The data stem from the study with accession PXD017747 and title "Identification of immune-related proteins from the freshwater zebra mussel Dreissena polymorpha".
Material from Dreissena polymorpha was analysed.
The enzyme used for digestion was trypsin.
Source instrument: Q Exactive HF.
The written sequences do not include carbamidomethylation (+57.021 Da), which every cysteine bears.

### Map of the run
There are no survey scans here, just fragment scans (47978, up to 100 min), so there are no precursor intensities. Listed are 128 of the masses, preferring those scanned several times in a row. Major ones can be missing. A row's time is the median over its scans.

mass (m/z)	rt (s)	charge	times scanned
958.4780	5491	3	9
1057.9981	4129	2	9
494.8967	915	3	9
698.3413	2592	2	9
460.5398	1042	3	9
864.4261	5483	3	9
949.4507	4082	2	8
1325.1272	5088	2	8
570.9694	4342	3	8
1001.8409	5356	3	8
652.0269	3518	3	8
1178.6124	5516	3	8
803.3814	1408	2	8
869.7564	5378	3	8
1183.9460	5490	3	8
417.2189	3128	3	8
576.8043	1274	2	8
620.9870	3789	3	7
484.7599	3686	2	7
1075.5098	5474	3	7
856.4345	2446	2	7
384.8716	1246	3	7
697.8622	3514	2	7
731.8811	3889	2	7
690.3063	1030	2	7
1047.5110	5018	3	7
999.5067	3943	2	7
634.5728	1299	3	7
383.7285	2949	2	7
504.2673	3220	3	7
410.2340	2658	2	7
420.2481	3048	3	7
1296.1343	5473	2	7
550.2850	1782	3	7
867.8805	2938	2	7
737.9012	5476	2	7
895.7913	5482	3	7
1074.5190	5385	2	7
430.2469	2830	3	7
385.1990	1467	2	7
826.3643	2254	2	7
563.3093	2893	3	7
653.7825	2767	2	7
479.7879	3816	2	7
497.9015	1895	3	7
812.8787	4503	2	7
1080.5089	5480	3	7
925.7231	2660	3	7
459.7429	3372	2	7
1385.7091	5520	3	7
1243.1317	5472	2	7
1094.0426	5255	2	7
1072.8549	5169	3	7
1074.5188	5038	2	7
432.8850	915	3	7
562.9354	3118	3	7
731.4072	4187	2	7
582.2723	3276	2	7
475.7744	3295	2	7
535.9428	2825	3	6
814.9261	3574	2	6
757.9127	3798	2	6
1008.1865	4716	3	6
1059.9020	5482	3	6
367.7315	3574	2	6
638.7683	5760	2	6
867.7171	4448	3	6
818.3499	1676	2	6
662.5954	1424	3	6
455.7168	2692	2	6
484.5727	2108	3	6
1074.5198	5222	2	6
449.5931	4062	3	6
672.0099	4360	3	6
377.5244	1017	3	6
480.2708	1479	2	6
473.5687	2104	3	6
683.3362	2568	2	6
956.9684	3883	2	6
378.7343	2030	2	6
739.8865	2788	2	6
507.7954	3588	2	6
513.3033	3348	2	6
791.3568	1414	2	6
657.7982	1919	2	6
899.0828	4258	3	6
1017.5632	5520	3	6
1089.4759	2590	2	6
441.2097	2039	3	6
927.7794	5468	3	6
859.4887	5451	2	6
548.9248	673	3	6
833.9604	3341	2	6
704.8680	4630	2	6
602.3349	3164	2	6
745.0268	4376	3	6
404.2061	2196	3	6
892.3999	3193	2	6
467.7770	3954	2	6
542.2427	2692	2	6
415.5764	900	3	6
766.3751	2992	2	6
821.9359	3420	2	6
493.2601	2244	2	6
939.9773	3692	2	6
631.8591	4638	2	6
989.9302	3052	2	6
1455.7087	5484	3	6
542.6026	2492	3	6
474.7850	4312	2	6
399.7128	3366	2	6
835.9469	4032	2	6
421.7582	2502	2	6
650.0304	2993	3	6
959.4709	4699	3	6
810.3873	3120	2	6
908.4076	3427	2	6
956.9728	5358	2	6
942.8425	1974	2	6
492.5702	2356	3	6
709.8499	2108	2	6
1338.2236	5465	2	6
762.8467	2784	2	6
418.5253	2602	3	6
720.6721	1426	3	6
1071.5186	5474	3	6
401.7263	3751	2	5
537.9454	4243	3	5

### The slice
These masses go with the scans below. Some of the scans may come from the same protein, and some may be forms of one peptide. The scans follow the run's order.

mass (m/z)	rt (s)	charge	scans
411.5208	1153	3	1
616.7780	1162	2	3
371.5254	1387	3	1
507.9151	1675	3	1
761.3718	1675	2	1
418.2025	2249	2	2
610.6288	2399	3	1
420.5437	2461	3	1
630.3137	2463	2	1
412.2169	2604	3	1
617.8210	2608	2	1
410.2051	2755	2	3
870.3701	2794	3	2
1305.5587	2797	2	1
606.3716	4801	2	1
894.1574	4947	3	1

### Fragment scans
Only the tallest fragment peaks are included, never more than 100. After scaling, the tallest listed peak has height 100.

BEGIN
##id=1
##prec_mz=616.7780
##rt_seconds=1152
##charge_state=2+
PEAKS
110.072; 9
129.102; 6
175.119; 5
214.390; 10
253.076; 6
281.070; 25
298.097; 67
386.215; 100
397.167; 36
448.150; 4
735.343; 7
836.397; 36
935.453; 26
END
Interpreted peaks:
175.12 y1 +R
386.22 y3 +PN
735.34 y6 +YAD
836.40 y7 +T
935.45 y8 +V
298.10 b2 +CH
397.17 b3 +V
110.07 immonium H
Peptide: CHVTYADPNR [99%]

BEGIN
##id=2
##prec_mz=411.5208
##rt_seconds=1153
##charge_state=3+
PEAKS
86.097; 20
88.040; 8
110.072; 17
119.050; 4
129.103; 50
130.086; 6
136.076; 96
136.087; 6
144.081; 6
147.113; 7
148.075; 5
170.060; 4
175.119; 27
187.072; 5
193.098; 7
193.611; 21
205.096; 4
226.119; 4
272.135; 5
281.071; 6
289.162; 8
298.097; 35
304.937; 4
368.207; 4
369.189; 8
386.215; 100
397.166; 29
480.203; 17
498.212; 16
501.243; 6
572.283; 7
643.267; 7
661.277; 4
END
Same neutral mass as scan 1, in a different charge state and at about the same time. Recurring here: scan 1's b2, b3, y1 and y3.
Interpreted peaks:
175.12 y1 +R
289.16 y2 +N
386.22 y3 +P
193.61 y3 2+
501.24 y4 +D
572.28 y5 +A
298.10 b2 +CH
397.17 b3 +V
498.21 b4 +T
661.28 b5 +Y
272.14 y2-NH3
368.21 y3-H2O
369.19 y3-NH3
480.20 b4-H2O
643.27 b5-H2O
187.07 AD internal
88.04 immonium D
110.07 immonium H
136.08 immonium Y
Peptide: CHVTYADPNR [99%]

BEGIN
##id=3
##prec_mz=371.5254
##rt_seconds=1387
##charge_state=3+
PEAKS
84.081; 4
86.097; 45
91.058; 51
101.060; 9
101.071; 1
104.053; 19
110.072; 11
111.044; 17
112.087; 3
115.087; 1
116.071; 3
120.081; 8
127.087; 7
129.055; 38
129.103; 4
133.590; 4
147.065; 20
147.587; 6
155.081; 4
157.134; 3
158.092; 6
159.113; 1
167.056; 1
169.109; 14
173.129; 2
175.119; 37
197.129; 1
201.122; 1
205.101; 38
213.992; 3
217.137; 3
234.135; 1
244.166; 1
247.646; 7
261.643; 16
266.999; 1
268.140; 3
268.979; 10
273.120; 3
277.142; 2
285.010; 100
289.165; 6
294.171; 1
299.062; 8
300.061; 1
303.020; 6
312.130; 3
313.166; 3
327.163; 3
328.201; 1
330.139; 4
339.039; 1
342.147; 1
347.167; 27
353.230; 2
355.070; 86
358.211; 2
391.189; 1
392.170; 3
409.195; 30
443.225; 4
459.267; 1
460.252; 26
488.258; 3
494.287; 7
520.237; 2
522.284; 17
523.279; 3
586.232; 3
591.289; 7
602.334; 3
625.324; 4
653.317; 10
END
Interpreted peaks:
175.12 y1 +R
347.17 y3 +GD
460.25 y4 +L
591.29 y5 +M
488.26 y8 2+ +RDI
294.17 b2 +HR
147.59 b2 2+
409.20 b3 +D
205.10 b3 2+
522.28 b4 +I
261.64 b4 2+
653.32 b5 +M
327.16 b5 2+
158.09 y1-NH3
273.12 y2-NH3
330.14 y3-NH3
443.23 y4-NH3
277.14 b2-NH3
392.17 b3-NH3
494.29 a4
625.32 a5
86.10 immonium L/I
104.05 immonium M
110.07 immonium H
112.09 immonium R-NH3
Peptide: HRDIMLGDR [99%]

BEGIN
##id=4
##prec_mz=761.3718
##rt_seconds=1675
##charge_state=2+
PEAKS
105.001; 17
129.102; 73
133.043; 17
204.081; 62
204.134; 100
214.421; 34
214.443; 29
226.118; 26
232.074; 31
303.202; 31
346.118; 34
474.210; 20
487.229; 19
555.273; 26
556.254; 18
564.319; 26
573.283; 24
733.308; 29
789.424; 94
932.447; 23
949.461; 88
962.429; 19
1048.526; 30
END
Interpreted peaks:
204.13 y2 +GK
303.20 y3 +V
564.32 y6 +GGF
789.42 y8 +PQ
949.46 y9 +C
1048.53 y10 +V
232.07 b2 +CA
346.12 b3 +N
474.21 b4 +K
573.28 b5 +V
733.31 b6 +C
129.10 y1-H2O
932.45 y9-NH3
555.27 b5-H2O
556.25 b5-NH3
133.04 a1
204.08 a2
226.12 PQ internal
487.23 PQGGF internal
Peptide: CANKVCPQGGFVGK [99%]

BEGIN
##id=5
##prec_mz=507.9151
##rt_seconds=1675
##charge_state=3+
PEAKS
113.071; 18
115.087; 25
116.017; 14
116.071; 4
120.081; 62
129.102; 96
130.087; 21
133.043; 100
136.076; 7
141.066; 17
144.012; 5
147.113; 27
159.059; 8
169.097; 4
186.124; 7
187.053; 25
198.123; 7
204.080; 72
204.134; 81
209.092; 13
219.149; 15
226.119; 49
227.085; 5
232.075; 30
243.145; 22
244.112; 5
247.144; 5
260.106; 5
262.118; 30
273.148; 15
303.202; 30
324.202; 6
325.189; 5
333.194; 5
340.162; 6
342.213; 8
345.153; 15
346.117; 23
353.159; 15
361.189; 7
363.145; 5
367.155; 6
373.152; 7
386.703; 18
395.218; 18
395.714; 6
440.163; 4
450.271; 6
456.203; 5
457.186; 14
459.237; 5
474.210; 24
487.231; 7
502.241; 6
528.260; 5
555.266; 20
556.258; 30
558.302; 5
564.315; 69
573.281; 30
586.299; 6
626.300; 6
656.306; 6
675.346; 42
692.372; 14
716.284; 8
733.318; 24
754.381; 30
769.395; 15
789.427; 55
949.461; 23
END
Same neutral mass as scan 4, in a different charge state and at about the same time. The peaks in common include scan 4's b4, b5, b6, y2, y3, y6, y8 and y9.
Interpreted peaks:
147.11 y1 +K
204.13 y2 +G
303.20 y3 +V
450.27 y4 +F
564.32 y6 +GG
692.37 y7 +Q
789.43 y8 +P
395.22 y8 2+
949.46 y9 +C
232.08 b2 +CA
346.12 b3 +N
474.21 b4 +K
573.28 b5 +V
733.32 b6 +C
367.16 b6 2+
129.10 y1-H2O
130.09 y1-NH3
186.12 y2-H2O
675.35 y7-NH3
386.70 y8-NH3 2+
456.20 b4-H2O
457.19 b4-NH3
555.27 b5-H2O
556.26 b5-NH3
716.28 b6-NH3
133.04 a1
204.08 a2
502.24 precursor-NH3 3+
198.12 PQ-CO internal
219.15 FV-CO internal
226.12 PQ internal
243.15 NK internal
247.14 FV internal
260.11 VC internal
262.12 GGF internal
340.16 PQGG internal
342.21 NKV internal
361.19 GGFV internal
487.23 PQGGF internal
586.30 PQGGFV internal
120.08 immonium F
Peptide: CANKVCPQGGFVGK [99%]

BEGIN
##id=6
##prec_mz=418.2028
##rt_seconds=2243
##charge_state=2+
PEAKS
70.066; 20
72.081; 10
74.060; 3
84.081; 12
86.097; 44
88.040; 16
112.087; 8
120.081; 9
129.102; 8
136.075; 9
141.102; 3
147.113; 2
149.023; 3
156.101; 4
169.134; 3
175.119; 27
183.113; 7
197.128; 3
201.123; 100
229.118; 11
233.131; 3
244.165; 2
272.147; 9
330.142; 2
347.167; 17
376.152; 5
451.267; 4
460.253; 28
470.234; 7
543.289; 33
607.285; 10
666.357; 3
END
Compared with scan 3, this peptide measures about 277.16 Da lighter. Shared peaks include that scan's y1, y3 and y4. Moved by the same mass: scan 3's b5 to 376.15 (b3 here).
Interpreted peaks:
175.12 y1 +R
347.17 y3 +GD
460.25 y4 +L
607.29 y5 +M(+15.99)
229.12 b2 +DI
376.15 b3 +M(+15.99)
330.14 y3-NH3
543.29 y5-CH4SO
88.04 a1
201.12 a2
86.10 immonium L/I
112.09 immonium R-NH3
Peptide: DIM(+15.99)LGDR [95%]

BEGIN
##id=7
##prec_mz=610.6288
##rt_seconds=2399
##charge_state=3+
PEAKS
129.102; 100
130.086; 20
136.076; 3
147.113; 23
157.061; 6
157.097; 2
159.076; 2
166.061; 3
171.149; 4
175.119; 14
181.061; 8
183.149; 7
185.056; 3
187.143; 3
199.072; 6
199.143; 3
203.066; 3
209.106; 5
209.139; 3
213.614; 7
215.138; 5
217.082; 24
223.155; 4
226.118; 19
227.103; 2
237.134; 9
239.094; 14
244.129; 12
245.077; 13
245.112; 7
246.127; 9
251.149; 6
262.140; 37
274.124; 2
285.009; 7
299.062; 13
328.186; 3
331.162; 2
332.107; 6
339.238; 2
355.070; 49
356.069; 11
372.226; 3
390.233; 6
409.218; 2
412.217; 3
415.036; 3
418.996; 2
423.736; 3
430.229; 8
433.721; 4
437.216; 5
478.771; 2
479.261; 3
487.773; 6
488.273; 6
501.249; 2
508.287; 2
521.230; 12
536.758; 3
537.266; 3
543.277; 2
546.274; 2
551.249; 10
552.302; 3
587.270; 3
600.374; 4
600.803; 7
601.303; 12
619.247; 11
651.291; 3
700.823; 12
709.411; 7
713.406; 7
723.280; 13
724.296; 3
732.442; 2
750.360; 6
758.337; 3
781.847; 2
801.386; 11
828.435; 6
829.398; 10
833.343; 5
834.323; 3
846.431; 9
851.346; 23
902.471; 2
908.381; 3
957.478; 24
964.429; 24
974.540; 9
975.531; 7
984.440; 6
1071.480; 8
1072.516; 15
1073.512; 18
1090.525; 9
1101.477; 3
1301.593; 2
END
Interpreted peaks:
175.12 y1 +R
521.23 y3 +WC
723.28 y5 +SD
851.35 y6 +Q
964.43 y7 +L
1101.48 y8 +H
551.25 y8 2+
651.29 y10 2+ +EA
700.82 y11 2+ +V
750.36 y12 2+ +V
203.07 b2 +SD
331.16 b3 +K
430.23 b4 +V
433.72 b8 2+
833.34 y6-H2O
834.32 y6-NH3
185.06 b2-H2O
412.22 b4-H2O
Peptide: SDKVVEAHLQSDWCR [90%]

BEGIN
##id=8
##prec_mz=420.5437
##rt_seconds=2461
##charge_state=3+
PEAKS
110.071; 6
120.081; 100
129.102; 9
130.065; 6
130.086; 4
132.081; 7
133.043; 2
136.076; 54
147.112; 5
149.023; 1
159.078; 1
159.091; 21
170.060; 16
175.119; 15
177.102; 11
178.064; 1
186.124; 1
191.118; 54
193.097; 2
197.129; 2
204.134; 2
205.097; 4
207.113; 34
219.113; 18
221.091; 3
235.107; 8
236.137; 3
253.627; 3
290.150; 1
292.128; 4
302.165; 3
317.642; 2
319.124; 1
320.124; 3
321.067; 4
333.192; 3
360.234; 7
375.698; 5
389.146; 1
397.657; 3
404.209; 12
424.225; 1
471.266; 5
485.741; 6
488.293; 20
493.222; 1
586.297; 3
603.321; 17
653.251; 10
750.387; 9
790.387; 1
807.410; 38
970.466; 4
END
Interpreted peaks:
175.12 y1 +R
360.23 y3 +GK
488.29 y4 +Q
603.32 y5 +D
302.17 y5 2+
750.39 y6 +F
375.70 y6 2+
807.41 y7 +G
404.21 y7 2+
970.47 y8 +Y
485.74 y8 2+
219.11 b2 +AF
290.15 b3 +A
471.27 y4-NH3
236.14 y4-NH3 2+
586.30 y5-NH3
790.39 y7-NH3
191.12 a2
177.10 GF-CO internal
186.12 GK internal
193.10 YG-CO internal
205.10 GF internal
207.11 AY-CO internal
221.09 YG internal
235.11 AY internal
292.13 AYG internal
320.12 GFD internal
120.08 immonium F
136.08 immonium Y
Peptide: AFAYGFDQGKR [99%]

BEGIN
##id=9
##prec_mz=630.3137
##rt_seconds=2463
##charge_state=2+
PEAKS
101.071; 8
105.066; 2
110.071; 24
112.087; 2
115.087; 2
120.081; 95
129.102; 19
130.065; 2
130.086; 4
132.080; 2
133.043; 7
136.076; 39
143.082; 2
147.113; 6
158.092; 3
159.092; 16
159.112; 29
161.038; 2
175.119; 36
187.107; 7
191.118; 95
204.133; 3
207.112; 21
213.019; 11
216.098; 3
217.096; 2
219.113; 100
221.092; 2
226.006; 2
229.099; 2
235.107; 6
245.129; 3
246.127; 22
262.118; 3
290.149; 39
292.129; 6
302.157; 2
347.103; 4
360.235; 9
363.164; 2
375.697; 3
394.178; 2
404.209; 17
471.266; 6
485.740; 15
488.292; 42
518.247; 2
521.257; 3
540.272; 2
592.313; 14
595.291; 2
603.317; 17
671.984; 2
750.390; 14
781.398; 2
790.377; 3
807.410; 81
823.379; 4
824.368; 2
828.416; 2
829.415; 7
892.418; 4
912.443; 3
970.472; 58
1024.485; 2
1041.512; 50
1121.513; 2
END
The same neutral mass as scan 8, in a different charge state and at about the same time. Shared peaks include that scan's y4, y5, y6, y6 2+, y7, y7 2+, y8 and y8 2+.
Interpreted peaks:
175.12 y1 +R
360.24 y3 +GK
488.29 y4 +Q
603.32 y5 +D
750.39 y6 +F
375.70 y6 2+
807.41 y7 +G
404.21 y7 2+
970.47 y8 +Y
485.74 y8 2+
1041.51 y9 +A
521.26 y9 2+
219.11 b2 +AF
290.15 b3 +A
158.09 y1-NH3
471.27 y4-NH3
790.38 y7-NH3
1024.49 y9-NH3
191.12 a2
207.11 AY-CO internal
221.09 YG internal
235.11 AY internal
292.13 AYG internal
101.07 immonium Q
112.09 immonium R-NH3
120.08 immonium F
136.08 immonium Y
Peptide: AFAYGFDQGKR [99%]

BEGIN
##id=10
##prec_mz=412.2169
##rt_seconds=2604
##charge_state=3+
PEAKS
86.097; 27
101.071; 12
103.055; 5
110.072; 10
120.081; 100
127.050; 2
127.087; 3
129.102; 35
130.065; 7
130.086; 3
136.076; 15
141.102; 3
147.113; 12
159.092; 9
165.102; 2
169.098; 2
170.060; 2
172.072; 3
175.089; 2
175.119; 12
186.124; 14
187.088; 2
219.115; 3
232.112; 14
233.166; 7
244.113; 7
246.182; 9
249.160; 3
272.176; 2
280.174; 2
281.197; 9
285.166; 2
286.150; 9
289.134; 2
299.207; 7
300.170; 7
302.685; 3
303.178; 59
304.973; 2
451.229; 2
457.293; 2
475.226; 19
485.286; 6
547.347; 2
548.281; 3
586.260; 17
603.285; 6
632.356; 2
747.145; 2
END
Interpreted peaks:
175.12 y1 +R
303.18 y2 +Q
475.23 y4 +GD
603.29 y5 +Q
186.12 b2 +GK
299.21 b3 +L
485.29 b4 +W
632.36 b5 +F
285.17 y2-H2O
286.15 y2-NH3
586.26 y5-NH3
169.10 b2-NH3
281.20 b3-H2O
141.10 b3-H2O 2+
457.29 a4
272.18 LW-CO internal
300.17 LW internal
86.10 immonium L/I
101.07 immonium Q
120.08 immonium F
159.09 immonium W
Peptide: GKLWFQGDQR [99%]

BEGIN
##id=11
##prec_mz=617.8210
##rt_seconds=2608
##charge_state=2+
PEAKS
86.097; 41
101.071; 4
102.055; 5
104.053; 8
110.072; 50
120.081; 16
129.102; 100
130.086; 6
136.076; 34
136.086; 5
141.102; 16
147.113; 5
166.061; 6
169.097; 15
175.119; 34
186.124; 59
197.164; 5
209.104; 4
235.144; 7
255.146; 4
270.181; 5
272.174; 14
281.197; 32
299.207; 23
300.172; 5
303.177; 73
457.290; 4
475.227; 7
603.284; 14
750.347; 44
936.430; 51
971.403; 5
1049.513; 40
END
Same neutral mass as scan 10, at another charge and at about the same time. The peaks in common include that scan's b2, b3, y1, y2, y4 and y5.
Interpreted peaks:
175.12 y1 +R
303.18 y2 +Q
475.23 y4 +GD
603.28 y5 +Q
750.35 y6 +F
936.43 y7 +W
1049.51 y8 +L
186.12 b2 +GK
299.21 b3 +L
169.10 b2-NH3
281.20 b3-H2O
272.17 LW-CO internal
300.17 LW internal
86.10 immonium L/I
101.07 immonium Q
120.08 immonium F
Peptide: GKLWFQGDQR [99%]

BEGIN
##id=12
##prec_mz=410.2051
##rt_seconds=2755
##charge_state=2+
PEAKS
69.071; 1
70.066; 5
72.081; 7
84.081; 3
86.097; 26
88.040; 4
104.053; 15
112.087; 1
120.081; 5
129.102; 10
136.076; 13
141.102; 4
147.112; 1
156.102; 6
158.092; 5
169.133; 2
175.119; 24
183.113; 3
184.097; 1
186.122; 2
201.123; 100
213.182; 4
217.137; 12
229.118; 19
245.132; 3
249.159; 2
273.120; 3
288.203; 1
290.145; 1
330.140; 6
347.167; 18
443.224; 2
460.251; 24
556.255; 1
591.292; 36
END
Relative to scan 6, this peptide measures about 16.00 Da lighter. Shared peaks include that scan's b2, y1, y3 and y4. Shifted by that mass: scan 6's y5 to 591.29.
Interpreted peaks:
175.12 y1 +R
290.15 y2 +D
347.17 y3 +G
460.25 y4 +L
591.29 y5 +M
229.12 b2 +DI
158.09 y1-NH3
273.12 y2-NH3
330.14 y3-NH3
443.22 y4-NH3
88.04 a1
201.12 a2
217.14 IM-CO internal
245.13 IM internal
86.10 immonium L/I
104.05 immonium M
112.09 immonium R-NH3
Peptide: DIMLGDR [99%]

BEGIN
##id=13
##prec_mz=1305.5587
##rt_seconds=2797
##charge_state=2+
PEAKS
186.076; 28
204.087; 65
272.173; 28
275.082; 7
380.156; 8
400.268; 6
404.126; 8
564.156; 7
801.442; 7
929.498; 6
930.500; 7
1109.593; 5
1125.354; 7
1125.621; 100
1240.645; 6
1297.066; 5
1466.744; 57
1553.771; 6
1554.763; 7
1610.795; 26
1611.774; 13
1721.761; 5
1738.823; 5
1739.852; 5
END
Interpreted peaks:
272.17 y2 +PR
400.27 y3 +K
801.44 y6 +QCI
929.50 y7 +Q
1125.62 y9 +PV
1240.65 y10 +D
1466.74 y12 +PE
1553.77 y13 +S
1610.80 y14 +G
275.08 b2 +NC
404.13 b3 +E
564.16 b4 +C
1125.35 b9-H2O
930.50 y7 isotope
1554.76 y13 isotope
Peptide: NCECFCQGSPEDPVQQCIKPR as its M+1 isotope [99%]

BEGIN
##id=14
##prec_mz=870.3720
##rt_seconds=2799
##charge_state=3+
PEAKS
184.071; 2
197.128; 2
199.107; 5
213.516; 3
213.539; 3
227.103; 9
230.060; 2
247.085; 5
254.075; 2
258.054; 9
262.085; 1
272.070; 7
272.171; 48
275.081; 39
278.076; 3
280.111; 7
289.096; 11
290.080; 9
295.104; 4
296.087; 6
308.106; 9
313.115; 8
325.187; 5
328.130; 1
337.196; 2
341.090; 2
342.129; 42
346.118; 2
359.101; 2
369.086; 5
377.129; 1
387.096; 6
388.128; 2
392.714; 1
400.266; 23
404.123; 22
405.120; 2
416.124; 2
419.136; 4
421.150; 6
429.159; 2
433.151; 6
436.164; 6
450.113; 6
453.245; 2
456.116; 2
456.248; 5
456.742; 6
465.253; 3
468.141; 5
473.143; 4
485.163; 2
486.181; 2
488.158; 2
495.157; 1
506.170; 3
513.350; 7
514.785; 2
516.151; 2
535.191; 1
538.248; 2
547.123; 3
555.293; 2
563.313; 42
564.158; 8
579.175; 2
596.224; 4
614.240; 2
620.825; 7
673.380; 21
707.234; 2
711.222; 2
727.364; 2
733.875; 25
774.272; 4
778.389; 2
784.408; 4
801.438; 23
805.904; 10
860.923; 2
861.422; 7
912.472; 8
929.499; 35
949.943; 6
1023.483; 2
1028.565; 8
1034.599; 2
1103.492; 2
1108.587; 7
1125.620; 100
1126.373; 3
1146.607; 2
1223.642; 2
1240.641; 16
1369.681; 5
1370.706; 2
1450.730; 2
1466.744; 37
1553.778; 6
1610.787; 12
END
Interpreted peaks:
272.17 y2 +PR
400.27 y3 +K
513.35 y4 +I
673.38 y5 +C
337.20 y5 2+
801.44 y6 +Q
929.50 y7 +Q
465.25 y7 2+
1028.57 y8 +V
514.79 y8 2+
1125.62 y9 +P
563.31 y9 2+
1240.64 y10 +D
620.83 y10 2+
1369.68 y11 +E
1466.74 y12 +P
733.88 y12 2+
1553.78 y13 +S
1610.79 y14 +G
805.90 y14 2+
949.94 y16 2+ +CQ
1023.48 y17 2+ +F
1103.49 y18 2+ +C
275.08 b2 +NC
404.12 b3 +E
564.16 b4 +C
711.22 b5 +F
784.41 y6-NH3
392.71 y6-NH3 2+
912.47 y7-NH3
456.74 y7-NH3 2+
1108.59 y9-NH3
860.92 y15-H2O 2+
861.42 y15-NH3 2+
258.05 b2-NH3
387.10 b3-NH3
547.12 b4-NH3
247.09 a2
197.13 PV internal
199.11 PE-CO internal
227.10 PE internal
262.09 CE-CO internal
272.07 CE-H2O internal
280.11 CF-CO internal
289.10 CQ internal
290.08 CE internal
308.11 CF internal
325.19 PVQ internal
342.13 PED internal
346.12 CQG internal
429.16 SPED internal
433.15 CQGS internal
436.16 FCQ internal
450.11 CEC internal
453.25 PVQQ internal
538.25 PEDPV internal
Peptide: NCECFCQGSPEDPVQQCIKPR [99%]

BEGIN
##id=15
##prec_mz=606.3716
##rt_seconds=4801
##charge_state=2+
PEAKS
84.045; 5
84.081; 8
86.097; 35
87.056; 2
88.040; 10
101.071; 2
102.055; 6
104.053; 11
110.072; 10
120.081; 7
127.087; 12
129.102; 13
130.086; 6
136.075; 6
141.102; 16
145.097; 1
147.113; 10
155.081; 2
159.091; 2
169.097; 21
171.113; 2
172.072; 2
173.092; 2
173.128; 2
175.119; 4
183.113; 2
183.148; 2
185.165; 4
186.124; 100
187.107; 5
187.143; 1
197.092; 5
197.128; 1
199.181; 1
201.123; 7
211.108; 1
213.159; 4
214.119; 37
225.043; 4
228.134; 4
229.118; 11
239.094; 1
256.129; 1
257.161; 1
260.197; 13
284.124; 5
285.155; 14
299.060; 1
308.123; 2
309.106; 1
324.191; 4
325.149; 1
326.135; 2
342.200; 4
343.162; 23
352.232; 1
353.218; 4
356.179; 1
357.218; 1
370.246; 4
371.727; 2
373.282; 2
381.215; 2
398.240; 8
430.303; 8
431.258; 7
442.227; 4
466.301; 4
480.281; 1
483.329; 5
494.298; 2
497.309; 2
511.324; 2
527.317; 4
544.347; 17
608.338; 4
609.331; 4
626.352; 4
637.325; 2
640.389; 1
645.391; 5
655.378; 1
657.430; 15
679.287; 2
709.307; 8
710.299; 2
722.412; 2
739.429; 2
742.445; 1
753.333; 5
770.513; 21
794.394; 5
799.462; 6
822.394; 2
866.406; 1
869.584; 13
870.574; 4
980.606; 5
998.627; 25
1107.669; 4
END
Interpreted peaks:
147.11 y1 +K
260.20 y2 +L
373.28 y3 +I
430.30 y4 +G
544.35 y5 +N
657.43 y6 +L
770.51 y7 +L
869.58 y8 +V
998.63 y9 +E
214.12 b2 +NV
343.16 b3 +E
442.23 b4 +V
129.10 y1-H2O
130.09 y1-NH3
527.32 y5-NH3
980.61 y9-H2O
197.09 b2-NH3
325.15 b3-H2O
326.14 b3-NH3
87.06 a1
186.12 a2
171.11 GI internal
172.07 NG internal
185.17 VL-CO internal
201.12 VE-CO internal
211.11 VE-H2O internal
213.16 VL internal
228.13 LN internal
229.12 VE internal
285.16 LNG internal
324.19 EVL-H2O internal
342.20 EVL internal
398.24 LLNG internal
84.05 immonium E-H2O
84.08 immonium K-NH3
86.10 immonium L/I
102.06 immonium E
Peptide: NVEVLLNGILK [99%]

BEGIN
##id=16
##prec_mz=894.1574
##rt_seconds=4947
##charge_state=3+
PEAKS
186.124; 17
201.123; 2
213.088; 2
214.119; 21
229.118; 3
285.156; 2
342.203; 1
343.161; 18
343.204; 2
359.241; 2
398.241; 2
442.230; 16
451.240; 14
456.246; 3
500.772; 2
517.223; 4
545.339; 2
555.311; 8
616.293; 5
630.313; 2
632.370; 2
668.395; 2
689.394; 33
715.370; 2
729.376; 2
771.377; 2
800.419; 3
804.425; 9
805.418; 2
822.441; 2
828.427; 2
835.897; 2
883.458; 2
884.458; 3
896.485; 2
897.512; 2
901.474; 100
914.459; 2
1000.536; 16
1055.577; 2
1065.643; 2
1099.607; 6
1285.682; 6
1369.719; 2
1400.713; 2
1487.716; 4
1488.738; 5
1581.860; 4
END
Relative to scan 15, this peptide measures about 1468.72 Da heavier. The peaks in common include that scan's b2, b3 and b4.
Interpreted peaks:
359.24 y3 +LAR
545.34 y5 +SV
632.37 y6 +S
689.39 y7 +G
804.43 y8 +D
901.47 y9 +P
451.24 y9 2+
1000.54 y10 +V
500.77 y10 2+
1099.61 y11 +V
1285.68 y13 +GE
1400.71 y14 +D
1487.72 y15 +S
214.12 b2 +NV
343.16 b3 +E
442.23 b4 +V
555.31 b5 +L
668.40 b6 +L
1065.64 b10
1581.86 b15
883.46 y9-H2O
884.46 y9-NH3
822.44 b8-NH3
186.12 a2
201.12 VE-CO internal
213.09 PD internal
229.12 VE internal
285.16 LNG internal
342.20 EVL internal
398.24 LLNG internal
Peptide: NVEVLLNGILKSDGEVVPDGSSVLAR [99%]

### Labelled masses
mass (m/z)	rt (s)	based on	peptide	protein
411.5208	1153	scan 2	CHVTYADPNR	Metalloendopeptidase (A0A9D4FCS7)
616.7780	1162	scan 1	CHVTYADPNR	Metalloendopeptidase (A0A9D4FCS7)
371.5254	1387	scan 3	HRDIMLGDR	Metalloendopeptidase (A0A9D4FCS7)
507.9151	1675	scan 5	CANKVCPQGGFVGK	Metalloendopeptidase (A0A9D4FCS7)
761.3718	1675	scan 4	CANKVCPQGGFVGK	Metalloendopeptidase (A0A9D4FCS7)
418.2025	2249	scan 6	DIM(+15.99)LGDR	Metalloendopeptidase (A0A9D4FCS7)
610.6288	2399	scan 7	SDKVVEAHLQSDWCR	Metalloendopeptidase (A0A9D4FCS7)
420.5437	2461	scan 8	AFAYGFDQGKR	Metalloendopeptidase (A0A9D4FCS7)
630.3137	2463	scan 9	AFAYGFDQGKR	Metalloendopeptidase (A0A9D4FCS7)
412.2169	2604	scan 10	GKLWFQGDQR	Metalloendopeptidase (A0A9D4FCS7)
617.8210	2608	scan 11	GKLWFQGDQR	Metalloendopeptidase (A0A9D4FCS7)
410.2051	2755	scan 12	DIMLGDR	Metalloendopeptidase (A0A9D4FCS7)
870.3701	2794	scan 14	NCECFCQGSPEDPVQQCIKPR	Metalloendopeptidase (A0A9D4FCS7)
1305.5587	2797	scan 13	NCECFCQGSPEDPVQQCIKPR as its M+1 isotope	Metalloendopeptidase (A0A9D4FCS7)
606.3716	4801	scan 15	NVEVLLNGILK	Metalloendopeptidase (A0A9D4FCS7)
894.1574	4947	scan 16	NVEVLLNGILKSDGEVVPDGSSVLAR	Metalloendopeptidase (A0A9D4FCS7)

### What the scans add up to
- Scans 1, 2, 3, 4, 5, 6, 7, 8, 9, 10, 11, 12, 13, 14, 15 and 16: 10 peptides of Metalloendopeptidase (DPMN_149958, A0A9D4FCS7). These scans cover residues 327-352, 547-556, 620-630, 632-650, 786-800 and 1052-1086 of its 1632 residues.